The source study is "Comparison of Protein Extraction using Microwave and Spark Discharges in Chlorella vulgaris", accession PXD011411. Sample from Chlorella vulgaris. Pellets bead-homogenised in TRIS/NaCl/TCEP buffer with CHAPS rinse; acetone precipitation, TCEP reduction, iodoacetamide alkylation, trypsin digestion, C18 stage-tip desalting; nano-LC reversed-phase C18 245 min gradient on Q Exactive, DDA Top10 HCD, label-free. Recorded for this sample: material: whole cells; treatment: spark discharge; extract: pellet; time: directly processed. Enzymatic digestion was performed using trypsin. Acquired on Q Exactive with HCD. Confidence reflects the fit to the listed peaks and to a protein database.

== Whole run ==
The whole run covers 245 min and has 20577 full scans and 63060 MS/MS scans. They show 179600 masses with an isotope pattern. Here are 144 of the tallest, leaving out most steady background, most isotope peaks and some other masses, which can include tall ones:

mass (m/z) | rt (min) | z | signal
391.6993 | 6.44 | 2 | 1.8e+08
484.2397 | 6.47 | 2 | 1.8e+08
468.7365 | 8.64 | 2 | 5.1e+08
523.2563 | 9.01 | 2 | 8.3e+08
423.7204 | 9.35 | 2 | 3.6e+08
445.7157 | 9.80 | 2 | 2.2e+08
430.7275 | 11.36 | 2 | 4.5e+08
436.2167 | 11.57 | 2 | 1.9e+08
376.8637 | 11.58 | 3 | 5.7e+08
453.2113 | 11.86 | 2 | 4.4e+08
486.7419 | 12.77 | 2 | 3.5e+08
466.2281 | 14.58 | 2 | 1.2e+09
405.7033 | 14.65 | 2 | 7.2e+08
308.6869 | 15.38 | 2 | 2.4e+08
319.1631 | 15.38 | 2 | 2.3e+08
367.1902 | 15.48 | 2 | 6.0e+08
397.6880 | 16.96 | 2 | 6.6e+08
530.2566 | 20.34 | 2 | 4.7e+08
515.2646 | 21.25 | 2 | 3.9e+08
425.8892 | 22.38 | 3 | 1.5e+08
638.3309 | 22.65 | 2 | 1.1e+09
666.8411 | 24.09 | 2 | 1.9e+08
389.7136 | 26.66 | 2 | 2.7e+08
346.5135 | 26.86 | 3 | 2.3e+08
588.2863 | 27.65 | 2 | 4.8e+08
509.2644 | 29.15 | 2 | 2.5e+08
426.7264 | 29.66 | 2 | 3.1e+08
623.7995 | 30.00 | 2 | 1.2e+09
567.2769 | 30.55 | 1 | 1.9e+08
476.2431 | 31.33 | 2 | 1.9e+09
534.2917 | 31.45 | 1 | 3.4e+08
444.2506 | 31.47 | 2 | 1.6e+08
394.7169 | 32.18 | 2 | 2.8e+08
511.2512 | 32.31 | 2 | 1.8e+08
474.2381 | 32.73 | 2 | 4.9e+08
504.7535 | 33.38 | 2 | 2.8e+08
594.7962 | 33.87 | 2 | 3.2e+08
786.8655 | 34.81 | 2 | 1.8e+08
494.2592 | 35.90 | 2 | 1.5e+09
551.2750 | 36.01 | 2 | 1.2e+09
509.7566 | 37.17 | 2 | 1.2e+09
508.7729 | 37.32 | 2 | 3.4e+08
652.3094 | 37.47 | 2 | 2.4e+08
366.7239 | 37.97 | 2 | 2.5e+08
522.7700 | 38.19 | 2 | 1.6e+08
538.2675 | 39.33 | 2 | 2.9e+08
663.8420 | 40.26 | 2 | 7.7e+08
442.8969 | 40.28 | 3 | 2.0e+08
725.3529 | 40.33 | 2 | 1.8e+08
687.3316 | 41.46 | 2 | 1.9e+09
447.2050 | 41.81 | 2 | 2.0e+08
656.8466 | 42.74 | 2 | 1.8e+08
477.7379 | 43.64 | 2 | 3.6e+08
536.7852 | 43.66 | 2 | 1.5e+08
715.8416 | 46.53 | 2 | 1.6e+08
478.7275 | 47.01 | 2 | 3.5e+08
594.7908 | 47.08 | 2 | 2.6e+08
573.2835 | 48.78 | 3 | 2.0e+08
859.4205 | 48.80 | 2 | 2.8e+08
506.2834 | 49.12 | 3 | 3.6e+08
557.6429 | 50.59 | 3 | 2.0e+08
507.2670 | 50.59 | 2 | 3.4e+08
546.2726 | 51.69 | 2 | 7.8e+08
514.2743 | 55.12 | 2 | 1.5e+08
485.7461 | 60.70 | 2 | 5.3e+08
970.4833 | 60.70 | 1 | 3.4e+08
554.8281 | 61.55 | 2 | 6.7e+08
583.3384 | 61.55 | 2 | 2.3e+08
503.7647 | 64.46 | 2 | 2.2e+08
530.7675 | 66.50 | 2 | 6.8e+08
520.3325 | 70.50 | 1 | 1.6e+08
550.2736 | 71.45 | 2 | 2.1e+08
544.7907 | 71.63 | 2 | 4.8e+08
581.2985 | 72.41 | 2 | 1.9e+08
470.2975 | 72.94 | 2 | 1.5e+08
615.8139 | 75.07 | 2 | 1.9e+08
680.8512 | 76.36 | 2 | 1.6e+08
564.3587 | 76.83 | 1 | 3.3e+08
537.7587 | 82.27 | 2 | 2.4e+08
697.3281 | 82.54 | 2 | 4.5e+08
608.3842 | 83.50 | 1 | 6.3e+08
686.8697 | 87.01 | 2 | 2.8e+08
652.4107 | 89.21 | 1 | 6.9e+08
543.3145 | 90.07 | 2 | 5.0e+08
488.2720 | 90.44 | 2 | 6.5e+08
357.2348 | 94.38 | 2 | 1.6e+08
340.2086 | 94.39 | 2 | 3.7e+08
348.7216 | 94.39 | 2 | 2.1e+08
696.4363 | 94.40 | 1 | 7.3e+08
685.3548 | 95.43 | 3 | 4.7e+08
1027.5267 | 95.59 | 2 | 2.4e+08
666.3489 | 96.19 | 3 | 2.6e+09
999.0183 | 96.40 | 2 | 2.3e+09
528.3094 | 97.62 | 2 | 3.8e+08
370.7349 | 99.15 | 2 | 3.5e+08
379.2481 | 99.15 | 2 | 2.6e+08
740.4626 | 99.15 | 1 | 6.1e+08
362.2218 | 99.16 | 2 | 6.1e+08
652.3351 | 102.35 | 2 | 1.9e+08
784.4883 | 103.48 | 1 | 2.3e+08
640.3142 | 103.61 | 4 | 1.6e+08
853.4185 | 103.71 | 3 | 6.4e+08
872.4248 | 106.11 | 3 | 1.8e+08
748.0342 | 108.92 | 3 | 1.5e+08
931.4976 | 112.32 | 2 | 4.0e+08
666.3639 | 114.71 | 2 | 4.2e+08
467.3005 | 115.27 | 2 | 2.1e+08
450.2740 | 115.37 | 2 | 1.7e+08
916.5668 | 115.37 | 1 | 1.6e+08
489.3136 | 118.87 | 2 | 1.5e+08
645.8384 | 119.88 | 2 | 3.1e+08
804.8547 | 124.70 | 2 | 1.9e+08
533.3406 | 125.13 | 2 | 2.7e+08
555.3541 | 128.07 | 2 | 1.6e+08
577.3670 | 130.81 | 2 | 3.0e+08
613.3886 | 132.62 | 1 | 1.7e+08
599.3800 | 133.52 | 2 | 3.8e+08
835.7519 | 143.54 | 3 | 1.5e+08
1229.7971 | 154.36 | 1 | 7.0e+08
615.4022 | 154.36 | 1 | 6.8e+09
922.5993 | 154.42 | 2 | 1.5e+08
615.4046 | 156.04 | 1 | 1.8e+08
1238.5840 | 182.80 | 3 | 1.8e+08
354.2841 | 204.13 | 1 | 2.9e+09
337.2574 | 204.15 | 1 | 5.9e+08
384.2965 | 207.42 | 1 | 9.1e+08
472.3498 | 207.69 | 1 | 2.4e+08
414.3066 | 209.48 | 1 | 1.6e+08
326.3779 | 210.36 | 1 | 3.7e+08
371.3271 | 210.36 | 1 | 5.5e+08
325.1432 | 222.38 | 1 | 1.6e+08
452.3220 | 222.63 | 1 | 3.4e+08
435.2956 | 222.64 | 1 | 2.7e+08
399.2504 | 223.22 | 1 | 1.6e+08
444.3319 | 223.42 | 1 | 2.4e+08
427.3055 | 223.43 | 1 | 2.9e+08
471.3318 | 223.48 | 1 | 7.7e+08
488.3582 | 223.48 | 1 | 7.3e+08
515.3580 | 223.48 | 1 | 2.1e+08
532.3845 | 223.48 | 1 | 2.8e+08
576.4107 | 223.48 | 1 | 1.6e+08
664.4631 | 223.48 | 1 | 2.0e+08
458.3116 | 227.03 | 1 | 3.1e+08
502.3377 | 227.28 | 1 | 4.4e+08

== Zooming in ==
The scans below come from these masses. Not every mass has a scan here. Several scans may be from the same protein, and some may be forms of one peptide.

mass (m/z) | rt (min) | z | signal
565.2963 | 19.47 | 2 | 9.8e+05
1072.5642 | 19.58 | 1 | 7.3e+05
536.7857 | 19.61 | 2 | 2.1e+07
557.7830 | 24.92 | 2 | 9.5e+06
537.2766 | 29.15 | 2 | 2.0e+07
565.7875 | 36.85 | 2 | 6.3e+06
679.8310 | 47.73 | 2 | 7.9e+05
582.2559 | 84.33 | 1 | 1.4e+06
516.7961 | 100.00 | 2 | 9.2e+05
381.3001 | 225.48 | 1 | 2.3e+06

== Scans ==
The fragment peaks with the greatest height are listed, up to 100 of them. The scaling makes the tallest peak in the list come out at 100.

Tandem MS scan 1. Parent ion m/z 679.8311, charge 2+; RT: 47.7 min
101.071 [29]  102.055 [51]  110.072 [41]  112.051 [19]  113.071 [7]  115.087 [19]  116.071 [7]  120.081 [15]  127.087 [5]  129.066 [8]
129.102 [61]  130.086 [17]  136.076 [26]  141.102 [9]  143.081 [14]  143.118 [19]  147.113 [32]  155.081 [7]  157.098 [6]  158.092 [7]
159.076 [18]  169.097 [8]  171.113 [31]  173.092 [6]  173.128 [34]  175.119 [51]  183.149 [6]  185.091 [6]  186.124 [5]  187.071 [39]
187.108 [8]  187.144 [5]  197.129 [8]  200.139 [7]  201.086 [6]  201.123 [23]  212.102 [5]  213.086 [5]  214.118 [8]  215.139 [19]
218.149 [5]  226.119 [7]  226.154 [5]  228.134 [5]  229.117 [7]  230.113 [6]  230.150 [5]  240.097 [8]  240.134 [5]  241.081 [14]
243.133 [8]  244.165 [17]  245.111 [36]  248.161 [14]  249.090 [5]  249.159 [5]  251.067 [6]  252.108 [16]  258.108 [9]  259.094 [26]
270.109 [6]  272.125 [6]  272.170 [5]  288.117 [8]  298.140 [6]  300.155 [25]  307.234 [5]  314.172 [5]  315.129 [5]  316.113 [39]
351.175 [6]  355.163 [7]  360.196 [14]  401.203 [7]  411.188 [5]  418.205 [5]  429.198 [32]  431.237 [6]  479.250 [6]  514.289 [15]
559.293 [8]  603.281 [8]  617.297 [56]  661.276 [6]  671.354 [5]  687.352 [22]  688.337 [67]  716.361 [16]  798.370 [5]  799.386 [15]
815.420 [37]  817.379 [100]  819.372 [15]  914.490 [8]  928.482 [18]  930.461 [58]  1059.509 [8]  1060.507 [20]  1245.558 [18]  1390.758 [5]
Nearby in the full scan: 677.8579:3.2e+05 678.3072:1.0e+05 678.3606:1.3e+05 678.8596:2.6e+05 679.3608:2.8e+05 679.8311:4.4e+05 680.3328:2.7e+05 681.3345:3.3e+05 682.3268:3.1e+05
Assignment: LGEEIEAGEQQR
Reliability: very high
Peak identities: y1 = 175.119 | y3 = 431.237 | y5 = 617.297 | y6 = 688.337 | y7 = 817.379 | y8 = 930.461 | y9 = 1059.509 | y11 = 1245.558 | b2 = 171.113 | b3 = 300.155 | b4 = 429.198 | b8 = 799.386 | y1-NH3 = 158.092 | b4-H2O = 411.188 | a2 = 143.118 | a4 = 401.203 | EAG-H2O internal = 240.097 | EAG internal = 258.108 | IEA internal = 314.172 | GEQ internal = 315.129 | GEE internal = 316.113 | immonium Q = 101.071 | immonium E = 102.055

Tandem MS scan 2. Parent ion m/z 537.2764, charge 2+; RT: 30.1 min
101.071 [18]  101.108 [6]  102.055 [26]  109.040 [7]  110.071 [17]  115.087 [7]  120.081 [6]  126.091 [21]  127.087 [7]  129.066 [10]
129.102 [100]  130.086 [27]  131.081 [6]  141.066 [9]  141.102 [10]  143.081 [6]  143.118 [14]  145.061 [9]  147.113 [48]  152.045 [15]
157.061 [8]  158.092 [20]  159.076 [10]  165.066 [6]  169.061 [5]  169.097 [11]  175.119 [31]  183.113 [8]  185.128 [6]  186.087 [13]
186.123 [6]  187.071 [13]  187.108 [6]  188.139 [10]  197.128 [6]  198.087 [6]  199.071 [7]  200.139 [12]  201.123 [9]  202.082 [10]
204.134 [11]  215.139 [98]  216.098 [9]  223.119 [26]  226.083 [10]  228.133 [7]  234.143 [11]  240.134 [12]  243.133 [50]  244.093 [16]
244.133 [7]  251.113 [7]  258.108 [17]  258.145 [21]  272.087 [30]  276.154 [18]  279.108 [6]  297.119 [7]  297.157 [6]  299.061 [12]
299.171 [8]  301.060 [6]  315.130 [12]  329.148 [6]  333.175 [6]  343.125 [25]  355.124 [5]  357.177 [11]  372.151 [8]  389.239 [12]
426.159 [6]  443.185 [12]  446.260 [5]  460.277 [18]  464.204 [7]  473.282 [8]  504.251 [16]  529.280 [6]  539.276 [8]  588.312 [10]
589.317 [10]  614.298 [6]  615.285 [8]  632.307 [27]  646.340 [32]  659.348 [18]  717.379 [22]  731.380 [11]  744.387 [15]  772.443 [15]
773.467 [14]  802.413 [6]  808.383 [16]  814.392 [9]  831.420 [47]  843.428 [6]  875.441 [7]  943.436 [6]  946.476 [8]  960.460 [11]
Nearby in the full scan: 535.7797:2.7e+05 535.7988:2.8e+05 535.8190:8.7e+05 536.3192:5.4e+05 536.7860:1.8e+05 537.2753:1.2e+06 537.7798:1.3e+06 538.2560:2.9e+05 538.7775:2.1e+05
Assignment: LENAGEAIEK
Reliability: very high
Peak identities: y1 = 147.113 | y2 = 276.154 | y3 = 389.239 | y4 = 460.277 | y5 = 589.317 | y6 = 646.340 | y7 = 717.379 | y8 = 831.420 | y9 = 960.460 | b2 = 243.133 | b3 = 357.177 | y1-H2O = 129.102 | y1-NH3 = 130.086 | y2-H2O = 258.145 | y8-NH3 = 814.392 | y9-NH3 = 943.436 | a2 = 215.139 | AGE internal = 258.108 | ENA-H2O internal = 297.119 | ENA internal = 315.130 | AGEA internal = 329.148 | ENAG internal = 372.151 | immonium K = 101.108 | immonium E = 102.055

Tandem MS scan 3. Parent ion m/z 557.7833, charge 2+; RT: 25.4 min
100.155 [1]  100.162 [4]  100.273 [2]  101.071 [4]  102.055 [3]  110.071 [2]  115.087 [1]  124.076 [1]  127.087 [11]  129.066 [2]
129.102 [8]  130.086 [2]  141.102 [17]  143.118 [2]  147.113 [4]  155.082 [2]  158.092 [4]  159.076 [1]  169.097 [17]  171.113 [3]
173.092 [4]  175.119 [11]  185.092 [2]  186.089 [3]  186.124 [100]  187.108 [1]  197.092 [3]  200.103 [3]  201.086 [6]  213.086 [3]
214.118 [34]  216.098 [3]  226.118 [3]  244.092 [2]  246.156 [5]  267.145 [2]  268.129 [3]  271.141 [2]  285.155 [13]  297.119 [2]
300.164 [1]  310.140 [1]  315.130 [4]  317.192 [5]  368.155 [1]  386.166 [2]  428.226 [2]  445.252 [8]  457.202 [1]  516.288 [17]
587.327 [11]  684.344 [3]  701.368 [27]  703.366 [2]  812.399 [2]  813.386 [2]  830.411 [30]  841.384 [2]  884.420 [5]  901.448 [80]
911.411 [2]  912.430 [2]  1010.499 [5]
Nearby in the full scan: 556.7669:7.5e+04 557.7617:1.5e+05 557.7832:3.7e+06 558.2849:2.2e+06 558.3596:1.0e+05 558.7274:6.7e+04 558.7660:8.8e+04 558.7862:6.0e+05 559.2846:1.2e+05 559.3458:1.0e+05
Assignment: NVAENAAQAAR
Reliability: very high
Peak identities: y1 = 175.119 | y2 = 246.156 | y3 = 317.192 | y4 = 445.252 | y5 = 516.288 | y6 = 587.327 | y7 = 701.368 | y8 = 830.411 | y9 = 901.448 | b2 = 214.118 | b3 = 285.155 | y1-NH3 = 158.092 | y3-NH3 = 300.164 | y4-NH3 = 428.226 | y7-NH3 = 684.344 | y8-H2O = 812.399 | y8-NH3 = 813.386 | y9-NH3 = 884.420 | b2-NH3 = 197.092 | b3-H2O = 267.145 | b3-NH3 = 268.129 | a2 = 186.124 | VA-CO internal = 143.118 | VA internal = 171.113 | AE-CO internal = 173.092 | NA internal = 186.089 | AQ internal = 200.103 | AE internal = 201.086 | EN-CO internal = 216.098 | EN internal = 244.092 | AAQ internal = 271.141 | AEN-H2O internal = 297.119 | AEN internal = 315.130 | AENA internal = 386.166 | immonium Q = 101.071 | immonium E = 102.055

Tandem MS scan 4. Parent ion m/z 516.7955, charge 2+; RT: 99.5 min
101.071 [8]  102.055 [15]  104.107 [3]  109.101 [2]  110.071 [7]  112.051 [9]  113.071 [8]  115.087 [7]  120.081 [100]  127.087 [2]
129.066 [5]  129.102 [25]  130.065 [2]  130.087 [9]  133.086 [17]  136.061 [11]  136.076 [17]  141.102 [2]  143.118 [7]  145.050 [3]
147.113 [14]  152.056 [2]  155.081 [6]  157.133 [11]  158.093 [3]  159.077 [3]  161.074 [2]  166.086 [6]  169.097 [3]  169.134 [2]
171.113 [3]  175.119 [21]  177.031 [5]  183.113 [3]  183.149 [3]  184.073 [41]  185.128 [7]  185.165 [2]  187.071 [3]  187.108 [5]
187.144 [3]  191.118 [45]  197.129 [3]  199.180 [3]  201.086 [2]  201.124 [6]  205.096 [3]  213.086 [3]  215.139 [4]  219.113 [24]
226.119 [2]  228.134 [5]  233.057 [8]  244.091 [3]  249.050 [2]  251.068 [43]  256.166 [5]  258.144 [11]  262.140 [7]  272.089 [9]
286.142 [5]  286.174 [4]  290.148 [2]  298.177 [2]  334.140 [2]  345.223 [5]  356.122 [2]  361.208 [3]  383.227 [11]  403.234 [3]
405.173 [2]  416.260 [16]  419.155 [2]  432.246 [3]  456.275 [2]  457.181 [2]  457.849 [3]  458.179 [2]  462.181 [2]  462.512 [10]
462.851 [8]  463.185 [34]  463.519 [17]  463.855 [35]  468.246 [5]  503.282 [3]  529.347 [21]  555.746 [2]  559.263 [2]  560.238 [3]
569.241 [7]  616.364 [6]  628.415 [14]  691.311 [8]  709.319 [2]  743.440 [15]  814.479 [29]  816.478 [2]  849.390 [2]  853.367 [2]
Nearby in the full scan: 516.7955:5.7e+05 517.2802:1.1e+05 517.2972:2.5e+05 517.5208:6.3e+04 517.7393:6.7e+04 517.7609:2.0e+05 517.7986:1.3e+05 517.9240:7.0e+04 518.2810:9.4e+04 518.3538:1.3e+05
Assignment: AFADVLAAVR
Reliability: very high
Peak identities: y1 = 175.119 | y3 = 345.223 | y4 = 416.260 | y5 = 529.347 | y6 = 628.415 | y7 = 743.440 | y8 = 814.479 | b2 = 219.113 | b3 = 290.148 | b4 = 405.173 | y1-NH3 = 158.093 | a2 = 191.118 | LAA internal = 256.166 | ADV internal = 286.142 | FAD internal = 334.140 | immonium F = 120.081

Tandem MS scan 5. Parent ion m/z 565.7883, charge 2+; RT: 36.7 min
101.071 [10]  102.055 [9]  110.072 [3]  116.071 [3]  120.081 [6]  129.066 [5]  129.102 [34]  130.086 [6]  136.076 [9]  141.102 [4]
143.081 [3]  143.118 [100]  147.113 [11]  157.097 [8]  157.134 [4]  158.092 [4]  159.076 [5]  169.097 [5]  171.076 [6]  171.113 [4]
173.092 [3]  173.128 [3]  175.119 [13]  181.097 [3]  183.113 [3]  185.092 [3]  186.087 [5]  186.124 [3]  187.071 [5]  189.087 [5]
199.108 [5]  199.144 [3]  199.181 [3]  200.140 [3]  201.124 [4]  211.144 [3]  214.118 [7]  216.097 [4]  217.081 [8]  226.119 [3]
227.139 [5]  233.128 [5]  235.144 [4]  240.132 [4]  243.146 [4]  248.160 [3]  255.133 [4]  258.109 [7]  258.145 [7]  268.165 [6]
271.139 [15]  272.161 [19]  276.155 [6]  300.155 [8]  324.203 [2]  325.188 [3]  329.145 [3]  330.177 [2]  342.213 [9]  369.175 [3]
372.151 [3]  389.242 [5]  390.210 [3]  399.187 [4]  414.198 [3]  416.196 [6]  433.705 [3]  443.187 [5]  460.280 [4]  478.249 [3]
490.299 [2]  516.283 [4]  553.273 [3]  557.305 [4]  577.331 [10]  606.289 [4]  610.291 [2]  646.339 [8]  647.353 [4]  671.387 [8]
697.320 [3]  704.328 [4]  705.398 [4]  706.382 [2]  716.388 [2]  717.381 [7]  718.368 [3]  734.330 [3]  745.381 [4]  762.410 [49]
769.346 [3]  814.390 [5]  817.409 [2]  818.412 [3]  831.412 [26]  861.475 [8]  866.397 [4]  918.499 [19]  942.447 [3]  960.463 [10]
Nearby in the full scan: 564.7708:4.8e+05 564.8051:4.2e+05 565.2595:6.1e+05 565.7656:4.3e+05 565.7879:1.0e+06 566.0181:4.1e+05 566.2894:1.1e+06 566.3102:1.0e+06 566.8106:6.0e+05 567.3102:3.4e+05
Against scan 2, this peptide measures about 57.02 Da heavier. Shared peaks include that scan's y1, y2, y3, y4, y6, y7, y8 and y9. Shifted by that mass: scan 2's b2 to 300.155, b3 to 414.198.
Assignment: (cam)-LENAGEAIEK
Reliability: high
Peak identities: y1 = 147.113 | y2 = 276.155 | y3 = 389.242 | y4 = 460.280 | y6 = 646.339 | y7 = 717.381 | y8 = 831.412 | y9 = 960.463 | b1 = 171.113 | b2 = 300.155 | b3 = 414.198 | y1-H2O = 129.102 | y1-NH3 = 130.086 | y2-H2O = 258.145 | y8-NH3 = 814.390 | y9-H2O = 942.447 | a1 = 143.118 | a2 = 272.161 | AGE internal = 258.109 | AGEA internal = 329.145 | ENAG internal = 372.151 | immonium E = 102.055

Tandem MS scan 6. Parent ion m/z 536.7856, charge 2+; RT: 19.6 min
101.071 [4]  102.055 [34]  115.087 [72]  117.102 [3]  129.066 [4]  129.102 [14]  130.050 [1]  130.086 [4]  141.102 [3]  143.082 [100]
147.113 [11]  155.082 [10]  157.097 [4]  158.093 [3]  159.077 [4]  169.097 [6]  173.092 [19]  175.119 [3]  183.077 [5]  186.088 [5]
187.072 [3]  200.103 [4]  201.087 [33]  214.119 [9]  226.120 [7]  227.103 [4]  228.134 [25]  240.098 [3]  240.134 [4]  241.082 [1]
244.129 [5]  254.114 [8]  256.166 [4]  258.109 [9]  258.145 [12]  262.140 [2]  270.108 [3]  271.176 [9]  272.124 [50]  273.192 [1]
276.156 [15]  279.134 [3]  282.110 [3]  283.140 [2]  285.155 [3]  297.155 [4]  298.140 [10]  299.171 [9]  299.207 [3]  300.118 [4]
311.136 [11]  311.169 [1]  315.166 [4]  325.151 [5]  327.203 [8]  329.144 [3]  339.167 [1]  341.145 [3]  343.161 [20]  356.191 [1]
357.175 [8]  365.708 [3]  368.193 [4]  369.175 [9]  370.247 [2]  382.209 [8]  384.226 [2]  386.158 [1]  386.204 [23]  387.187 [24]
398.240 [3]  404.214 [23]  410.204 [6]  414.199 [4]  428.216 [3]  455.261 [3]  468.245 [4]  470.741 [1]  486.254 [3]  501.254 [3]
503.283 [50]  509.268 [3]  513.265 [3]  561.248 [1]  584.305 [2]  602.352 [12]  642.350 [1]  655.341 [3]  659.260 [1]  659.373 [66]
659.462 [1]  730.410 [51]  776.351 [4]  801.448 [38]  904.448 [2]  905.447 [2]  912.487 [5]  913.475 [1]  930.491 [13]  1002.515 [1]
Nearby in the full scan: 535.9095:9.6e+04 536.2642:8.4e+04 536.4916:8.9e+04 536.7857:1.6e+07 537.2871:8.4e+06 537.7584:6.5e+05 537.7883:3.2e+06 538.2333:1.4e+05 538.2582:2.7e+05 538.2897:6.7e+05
Assignment: AAEAAGVVQEK
Reliability: very high
Peak identities: y1 = 147.113 | y2 = 276.156 | y3 = 404.214 | y4 = 503.283 | y5 = 602.352 | y6 = 659.373 | y7 = 730.410 | y7 2+ = 365.708 | y8 = 801.448 | y9 = 930.491 | b2 = 143.082 | b3 = 272.124 | b4 = 343.161 | b5 = 414.199 | y1-H2O = 129.102 | y1-NH3 = 130.086 | y2-H2O = 258.145 | y3-H2O = 386.204 | y3-NH3 = 387.187 | y4-NH3 = 486.254 | y6-NH3 = 642.350 | y9-H2O = 912.487 | b3-H2O = 254.114 | b4-H2O = 325.151 | a2 = 115.087 | a3 = 244.129 | a4 = 315.166 | AG internal = 129.066 | GV internal = 157.097 | AE-CO internal = 173.092 | AE-H2O internal = 183.077 | AAG internal = 200.103 | AE internal = 201.087 | VQ internal = 228.134 | QE-H2O internal = 240.098 | GVV internal = 256.166 | QE internal = 258.109 | AAGV internal = 299.171 | VVQ internal = 327.203 | EAAG internal = 329.144 | VQE-H2O internal = 339.167 | VQE internal = 357.175 | GVVQ internal = 384.226 | immonium Q = 101.071 | immonium E = 102.055

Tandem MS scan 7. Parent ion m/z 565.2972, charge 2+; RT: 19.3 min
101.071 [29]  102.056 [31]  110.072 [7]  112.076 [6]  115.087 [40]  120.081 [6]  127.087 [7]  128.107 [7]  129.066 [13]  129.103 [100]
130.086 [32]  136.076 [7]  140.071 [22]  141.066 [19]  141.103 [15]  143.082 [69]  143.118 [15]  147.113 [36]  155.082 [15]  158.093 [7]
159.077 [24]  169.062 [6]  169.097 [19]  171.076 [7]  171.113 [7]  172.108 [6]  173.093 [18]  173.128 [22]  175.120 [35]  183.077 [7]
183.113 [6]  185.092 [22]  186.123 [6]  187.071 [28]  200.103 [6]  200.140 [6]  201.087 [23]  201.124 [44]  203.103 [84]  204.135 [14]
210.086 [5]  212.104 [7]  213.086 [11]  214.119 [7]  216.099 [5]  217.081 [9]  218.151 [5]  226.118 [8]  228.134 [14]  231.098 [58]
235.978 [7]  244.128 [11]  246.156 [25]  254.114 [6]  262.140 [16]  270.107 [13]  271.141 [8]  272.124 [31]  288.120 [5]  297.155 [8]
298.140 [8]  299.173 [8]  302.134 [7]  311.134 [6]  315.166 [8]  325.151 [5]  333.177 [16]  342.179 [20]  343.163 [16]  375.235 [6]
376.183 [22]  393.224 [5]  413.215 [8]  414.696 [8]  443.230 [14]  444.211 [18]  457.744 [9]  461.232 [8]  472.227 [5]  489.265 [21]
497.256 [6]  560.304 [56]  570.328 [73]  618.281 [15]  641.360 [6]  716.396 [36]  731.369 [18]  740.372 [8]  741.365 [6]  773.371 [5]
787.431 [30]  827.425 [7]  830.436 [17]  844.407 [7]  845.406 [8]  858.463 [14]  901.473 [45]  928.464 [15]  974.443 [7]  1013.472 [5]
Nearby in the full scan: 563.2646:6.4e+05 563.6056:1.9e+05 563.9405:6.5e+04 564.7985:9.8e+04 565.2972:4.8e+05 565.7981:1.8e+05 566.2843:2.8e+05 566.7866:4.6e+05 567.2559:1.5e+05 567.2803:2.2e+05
Relative to scan 6, the neutral mass is about 57.02 Da heavier. Shared peaks include scan 6's b2, b3, b4 and y1. Moved by the same mass: scan 6's y2 to 333.177, y3 to 461.232, y4 to 560.304, y6 to 716.396, y7 to 787.431.
Assignment: AAEAAGVVQE(cam)K
Reliability: moderate
Peak identities: y1 = 147.113 | y2 = 333.177 | y3 = 461.232 | y4 = 560.304 | y6 = 716.396 | y7 = 787.431 | y8 = 858.463 | b2 = 143.082 | b3 = 272.124 | b4 = 343.163 | y1-H2O = 129.103 | y1-NH3 = 130.086 | y2-H2O = 315.166 | y3-H2O = 443.230 | y3-NH3 = 444.211 | y5-H2O = 641.360 | b3-H2O = 254.114 | b4-H2O = 325.151 | a2 = 115.087 | a3 = 244.128 | AAG internal = 200.103 | AGV internal = 228.134 | AAGV internal = 299.173 | immonium Q = 101.071 | immonium E = 102.056

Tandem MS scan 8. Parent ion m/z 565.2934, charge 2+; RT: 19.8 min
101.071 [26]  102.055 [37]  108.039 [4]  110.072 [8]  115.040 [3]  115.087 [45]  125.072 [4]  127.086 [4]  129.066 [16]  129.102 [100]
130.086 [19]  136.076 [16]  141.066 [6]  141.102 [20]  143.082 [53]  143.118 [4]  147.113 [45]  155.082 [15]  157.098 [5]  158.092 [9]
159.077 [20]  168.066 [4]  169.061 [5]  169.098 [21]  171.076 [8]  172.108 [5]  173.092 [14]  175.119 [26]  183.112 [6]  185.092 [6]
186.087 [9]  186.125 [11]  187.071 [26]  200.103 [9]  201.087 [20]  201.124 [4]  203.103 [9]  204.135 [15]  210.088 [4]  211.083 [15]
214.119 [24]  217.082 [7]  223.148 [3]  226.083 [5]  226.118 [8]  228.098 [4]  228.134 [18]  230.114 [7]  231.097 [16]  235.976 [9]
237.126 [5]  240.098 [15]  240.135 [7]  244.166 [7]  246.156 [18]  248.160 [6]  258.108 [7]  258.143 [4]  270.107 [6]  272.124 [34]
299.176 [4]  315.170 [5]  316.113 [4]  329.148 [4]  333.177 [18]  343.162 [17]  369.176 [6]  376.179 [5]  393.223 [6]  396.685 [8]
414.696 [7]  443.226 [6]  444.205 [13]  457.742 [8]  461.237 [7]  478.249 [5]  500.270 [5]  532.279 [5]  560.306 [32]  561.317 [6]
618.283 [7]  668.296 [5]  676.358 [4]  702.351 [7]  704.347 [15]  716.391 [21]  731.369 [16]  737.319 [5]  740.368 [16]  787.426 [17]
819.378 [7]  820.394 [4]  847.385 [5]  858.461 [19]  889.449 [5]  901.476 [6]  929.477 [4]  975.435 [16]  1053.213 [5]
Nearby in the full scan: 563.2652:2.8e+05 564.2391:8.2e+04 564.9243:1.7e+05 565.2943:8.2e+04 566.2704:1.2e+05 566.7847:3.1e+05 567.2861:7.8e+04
Relative to scan 6, this peptide measures about 57.02 Da heavier. The peaks in common include that scan's b2, b3, b4 and y1. Moved by the same mass: that scan's y2 to 333.177, y3 to 461.237, y4 to 560.306, y6 to 716.391, y7 to 787.426.
Assignment: AAEAAGVVQE(cam)K
Reliability: moderate
Peak identities: y1 = 147.113 | y2 = 333.177 | y3 = 461.237 | y4 = 560.306 | y6 = 716.391 | y7 = 787.426 | y8 = 858.461 | b2 = 143.082 | b3 = 272.124 | b4 = 343.162 | y1-H2O = 129.102 | y1-NH3 = 130.086 | y2-H2O = 315.170 | y3-H2O = 443.226 | y3-NH3 = 444.205 | b2-H2O = 125.072 | a2 = 115.087 | AAG internal = 200.103 | AGV internal = 228.134 | EAAG internal = 329.148 | immonium Q = 101.071 | immonium E = 102.055

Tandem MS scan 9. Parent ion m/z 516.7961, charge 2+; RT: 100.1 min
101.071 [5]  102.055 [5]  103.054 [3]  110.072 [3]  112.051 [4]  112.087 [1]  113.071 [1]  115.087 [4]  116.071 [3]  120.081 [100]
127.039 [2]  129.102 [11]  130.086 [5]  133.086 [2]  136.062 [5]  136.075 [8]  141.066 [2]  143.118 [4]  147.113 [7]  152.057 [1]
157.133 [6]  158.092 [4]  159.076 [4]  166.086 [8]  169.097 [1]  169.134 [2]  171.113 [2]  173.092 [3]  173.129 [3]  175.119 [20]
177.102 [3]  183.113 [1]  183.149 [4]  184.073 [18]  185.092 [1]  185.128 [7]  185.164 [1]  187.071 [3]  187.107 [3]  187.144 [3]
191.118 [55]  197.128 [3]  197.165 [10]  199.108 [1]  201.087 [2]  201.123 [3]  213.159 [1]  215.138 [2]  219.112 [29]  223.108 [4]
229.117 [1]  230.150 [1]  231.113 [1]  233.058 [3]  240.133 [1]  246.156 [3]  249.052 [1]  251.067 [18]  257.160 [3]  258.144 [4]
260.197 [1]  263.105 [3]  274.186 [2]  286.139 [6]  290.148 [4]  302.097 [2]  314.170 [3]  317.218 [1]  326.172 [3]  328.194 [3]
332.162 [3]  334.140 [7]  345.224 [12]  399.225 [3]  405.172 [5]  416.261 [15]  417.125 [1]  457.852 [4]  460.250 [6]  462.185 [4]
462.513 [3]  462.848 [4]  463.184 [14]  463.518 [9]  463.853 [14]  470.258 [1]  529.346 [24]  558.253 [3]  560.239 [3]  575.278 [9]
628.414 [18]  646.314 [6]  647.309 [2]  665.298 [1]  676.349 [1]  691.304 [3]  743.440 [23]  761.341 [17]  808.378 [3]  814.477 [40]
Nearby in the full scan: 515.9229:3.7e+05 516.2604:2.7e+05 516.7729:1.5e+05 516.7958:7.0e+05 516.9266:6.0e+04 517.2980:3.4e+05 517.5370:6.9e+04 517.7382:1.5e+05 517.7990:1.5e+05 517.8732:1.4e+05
The same precursor as scan 4. The peaks in common include scan 4's b4, y1, y3, y4, y5, y6, y7 and y8.
Assignment: AFADVLAAVR
Reliability: very high
Peak identities: y1 = 175.119 | y2 = 274.186 | y3 = 345.224 | y4 = 416.261 | y5 = 529.346 | y6 = 628.414 | y7 = 743.440 | y8 = 814.477 | b2 = 219.112 | b3 = 290.148 | b4 = 405.172 | y1-NH3 = 158.092 | y2-NH3 = 257.160 | y3-NH3 = 328.194 | y8-NH3 2+ = 399.225 | a2 = 191.118 | AV-CO internal = 143.118 | AD-CO internal = 159.076 | AV internal = 171.113 | VL-CO internal = 185.164 | AD internal = 187.071 | VL internal = 213.159 | ADV internal = 286.139 | FAD internal = 334.140 | immonium R-NH3 = 112.087 | immonium F = 120.081
Apparently also in the isolation window: LAEFNPLDADDVAR, 3+, precursor 515.92. Ions: b2 = 185.128 | y2 = 246.156 | b3 = 314.170 | y4 = 460.250 | b5 = 575.278 | y6 = 646.314 | y7 = 761.341

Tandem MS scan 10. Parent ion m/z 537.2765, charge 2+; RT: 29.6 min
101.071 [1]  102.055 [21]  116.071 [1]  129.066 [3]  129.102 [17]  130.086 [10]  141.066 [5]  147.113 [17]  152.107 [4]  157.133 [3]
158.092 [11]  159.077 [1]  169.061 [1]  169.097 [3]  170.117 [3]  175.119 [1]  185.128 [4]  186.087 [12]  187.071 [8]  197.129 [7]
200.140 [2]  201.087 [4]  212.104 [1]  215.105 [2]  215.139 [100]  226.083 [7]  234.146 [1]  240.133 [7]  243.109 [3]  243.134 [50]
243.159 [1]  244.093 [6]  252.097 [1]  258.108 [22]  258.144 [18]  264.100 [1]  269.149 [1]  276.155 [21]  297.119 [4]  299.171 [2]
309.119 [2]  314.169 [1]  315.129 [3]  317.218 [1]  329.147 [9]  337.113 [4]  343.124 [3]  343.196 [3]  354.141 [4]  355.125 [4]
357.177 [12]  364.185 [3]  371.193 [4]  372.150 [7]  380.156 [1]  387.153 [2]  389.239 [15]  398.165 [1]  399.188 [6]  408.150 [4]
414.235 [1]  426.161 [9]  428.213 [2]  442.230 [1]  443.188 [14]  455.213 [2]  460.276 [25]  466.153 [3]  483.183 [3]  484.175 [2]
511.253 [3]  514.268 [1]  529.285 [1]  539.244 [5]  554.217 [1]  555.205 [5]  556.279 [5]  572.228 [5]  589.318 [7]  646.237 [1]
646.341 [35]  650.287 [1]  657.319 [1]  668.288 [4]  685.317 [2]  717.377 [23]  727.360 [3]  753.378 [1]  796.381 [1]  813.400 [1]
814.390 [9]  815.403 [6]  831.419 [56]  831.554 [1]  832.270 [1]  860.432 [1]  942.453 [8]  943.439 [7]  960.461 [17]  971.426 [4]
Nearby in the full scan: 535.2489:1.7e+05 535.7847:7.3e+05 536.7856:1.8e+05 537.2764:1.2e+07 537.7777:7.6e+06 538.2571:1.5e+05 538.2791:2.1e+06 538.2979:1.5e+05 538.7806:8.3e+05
The same precursor as scan 2. Recurring here: that scan's y2, y3, y4, y5, y6, y7, y8 and y9.
Assignment: LENAGEAIEK
Reliability: very high
Peak identities: y1 = 147.113 | y2 = 276.155 | y3 = 389.239 | y4 = 460.276 | y5 = 589.318 | y6 = 646.341 | y7 = 717.377 | y8 = 831.419 | y9 = 960.461 | b2 = 243.134 | b3 = 357.177 | b4 = 428.213 | b7 = 685.317 | y1-H2O = 129.102 | y1-NH3 = 130.086 | y2-H2O = 258.144 | y8-NH3 = 814.390 | y9-H2O = 942.453 | y9-NH3 = 943.439 | b7-NH3 = 668.288 | a2 = 215.139 | a7 = 657.319 | AG-CO internal = 101.071 | AG internal = 129.066 | AI-CO internal = 157.133 | NA-CO internal = 158.092 | GE-CO internal = 159.077 | GE-H2O internal = 169.061 | AI internal = 185.128 | NA internal = 186.087 | GE internal = 187.071 | EA internal = 201.087 | EN-H2O internal = 226.083 | NAG internal = 243.109 | EN internal = 244.093 | AGE internal = 258.108 | ENA-H2O internal = 297.119 | EAI internal = 314.169 | ENA internal = 315.129 | AGEA internal = 329.147 | GEAI internal = 371.193 | ENAG internal = 372.150 | immonium E = 102.055

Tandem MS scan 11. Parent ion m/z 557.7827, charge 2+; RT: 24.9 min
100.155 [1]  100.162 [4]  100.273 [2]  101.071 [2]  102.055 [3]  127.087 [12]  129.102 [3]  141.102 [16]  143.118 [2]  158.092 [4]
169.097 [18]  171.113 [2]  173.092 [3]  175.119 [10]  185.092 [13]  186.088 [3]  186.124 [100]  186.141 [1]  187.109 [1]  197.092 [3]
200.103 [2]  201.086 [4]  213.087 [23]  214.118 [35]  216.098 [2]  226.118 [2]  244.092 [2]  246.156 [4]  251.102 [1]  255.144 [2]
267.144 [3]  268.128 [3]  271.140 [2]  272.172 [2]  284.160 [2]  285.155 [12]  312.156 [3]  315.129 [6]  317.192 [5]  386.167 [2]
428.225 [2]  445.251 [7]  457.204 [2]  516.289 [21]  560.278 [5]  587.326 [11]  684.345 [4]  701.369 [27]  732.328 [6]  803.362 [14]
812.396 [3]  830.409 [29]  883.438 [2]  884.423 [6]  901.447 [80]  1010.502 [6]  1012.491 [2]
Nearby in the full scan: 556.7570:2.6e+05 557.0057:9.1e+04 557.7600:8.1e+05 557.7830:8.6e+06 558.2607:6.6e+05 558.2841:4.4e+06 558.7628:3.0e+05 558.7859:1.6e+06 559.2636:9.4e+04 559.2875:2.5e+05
The same precursor as scan 3. Recurring here: scan 3's y2, y3, y4, y5, y6, y7, y8 and y9.
Assignment: NVAENAAQAAR
Reliability: very high
Peak identities: y1 = 175.119 | y2 = 246.156 | y3 = 317.192 | y4 = 445.251 | y5 = 516.289 | y6 = 587.326 | y7 = 701.369 | y8 = 830.409 | y9 = 901.447 | b2 = 214.118 | b3 = 285.155 | y1-NH3 = 158.092 | y4-NH3 = 428.225 | y7-NH3 = 684.345 | y8-H2O = 812.396 | y9-H2O = 883.438 | y9-NH3 = 884.423 | b2-NH3 = 197.092 | b3-H2O = 267.144 | b3-NH3 = 268.128 | a2 = 186.124 | VA-CO internal = 143.118 | VA internal = 171.113 | AE-CO internal = 173.092 | NA internal = 186.088 | AQ internal = 200.103 | AE internal = 201.086 | EN-CO internal = 216.098 | EN internal = 244.092 | AAQ internal = 271.140 | AEN internal = 315.129 | AENA internal = 386.167 | immonium Q = 101.071 | immonium E = 102.055

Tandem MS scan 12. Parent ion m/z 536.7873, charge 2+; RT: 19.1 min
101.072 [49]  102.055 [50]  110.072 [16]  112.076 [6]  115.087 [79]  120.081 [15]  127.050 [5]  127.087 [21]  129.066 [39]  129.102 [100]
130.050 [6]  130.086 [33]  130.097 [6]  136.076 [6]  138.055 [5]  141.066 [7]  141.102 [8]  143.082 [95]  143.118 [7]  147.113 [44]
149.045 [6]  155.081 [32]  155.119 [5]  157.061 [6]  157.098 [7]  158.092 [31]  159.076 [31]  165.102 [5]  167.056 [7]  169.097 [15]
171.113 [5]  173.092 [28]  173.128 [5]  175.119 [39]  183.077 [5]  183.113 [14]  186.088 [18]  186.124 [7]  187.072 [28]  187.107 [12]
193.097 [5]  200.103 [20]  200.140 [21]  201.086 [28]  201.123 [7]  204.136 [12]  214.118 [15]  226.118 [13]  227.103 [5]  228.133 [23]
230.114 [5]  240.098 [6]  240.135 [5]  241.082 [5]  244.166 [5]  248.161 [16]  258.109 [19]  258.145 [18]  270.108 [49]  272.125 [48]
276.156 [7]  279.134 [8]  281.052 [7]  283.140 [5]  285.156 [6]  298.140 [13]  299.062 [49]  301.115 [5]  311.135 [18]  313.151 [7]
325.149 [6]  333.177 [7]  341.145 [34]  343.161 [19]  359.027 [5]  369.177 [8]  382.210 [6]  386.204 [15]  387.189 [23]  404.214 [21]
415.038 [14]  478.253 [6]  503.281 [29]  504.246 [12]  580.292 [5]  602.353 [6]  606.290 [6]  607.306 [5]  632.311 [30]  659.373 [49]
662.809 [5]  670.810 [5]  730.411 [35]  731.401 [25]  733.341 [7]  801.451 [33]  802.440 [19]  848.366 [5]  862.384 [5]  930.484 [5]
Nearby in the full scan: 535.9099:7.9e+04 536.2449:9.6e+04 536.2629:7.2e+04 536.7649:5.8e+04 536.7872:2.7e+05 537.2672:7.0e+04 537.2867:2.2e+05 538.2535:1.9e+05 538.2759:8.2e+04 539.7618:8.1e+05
The same precursor as scan 6. Shared peaks include that scan's y2, y3, y4, y5, y6, y7, y8 and y9.
Assignment: AAEAAGVVQEK
Reliability: very high
Peak identities: y1 = 147.113 | y2 = 276.156 | y3 = 404.214 | y4 = 503.281 | y5 = 602.353 | y6 = 659.373 | y7 = 730.411 | y8 = 801.451 | y9 = 930.484 | b2 = 143.082 | b3 = 272.125 | b4 = 343.161 | y1-H2O = 129.102 | y1-NH3 = 130.086 | y2-H2O = 258.145 | y3-H2O = 386.204 | y3-NH3 = 387.189 | b4-H2O = 325.149 | a2 = 115.087 | AAG internal = 200.103 | AGV internal = 228.133 | immonium Q = 101.072 | immonium E = 102.055

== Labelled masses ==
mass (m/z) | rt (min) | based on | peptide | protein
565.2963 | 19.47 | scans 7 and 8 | AAEAAGVVQE(cam)K (uncertain) | Uncharacterized protein (A0A9D4U1B4), if the peptide is right
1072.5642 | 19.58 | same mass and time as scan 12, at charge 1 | AAEAAGVVQEK | Uncharacterized protein (A0A9D4U1B4)
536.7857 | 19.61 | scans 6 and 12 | AAEAAGVVQEK | Uncharacterized protein (A0A9D4U1B4)
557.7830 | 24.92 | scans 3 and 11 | NVAENAAQAAR | Uncharacterized protein (A0A9D4U1B4)
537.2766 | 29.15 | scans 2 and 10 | LENAGEAIEK | Uncharacterized protein (A0A9D4U1B4)
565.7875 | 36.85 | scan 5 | (cam)-LENAGEAIEK | Uncharacterized protein (A0A9D4U1B4)
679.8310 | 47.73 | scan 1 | LGEEIEAGEQQR | Peptidase M16C associated domain-containing protein (A0A9D4TQU2)
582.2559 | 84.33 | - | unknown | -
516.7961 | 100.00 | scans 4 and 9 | AFADVLAAVR | Peptidase M16C associated domain-containing protein (A0A9D4TQU2)
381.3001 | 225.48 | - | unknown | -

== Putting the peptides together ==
- Scans 1, 4 and 9: 2 peptides of Peptidase M16C associated domain-containing protein (D9Q98_003788, A0A9D4TQU2). These scans cover residues 555-566 and 1024-1033 of its 1065 residues.
- Scans 2, 3, 5, 6, 10, 11 and 12: 3 peptides of Uncharacterized protein (D9Q98_001401, A0A9D4U1B4). These scans cover residues 232-242, 277-287 and 299-308 of its 308 residues. Scans 7 and 8 may belong here too.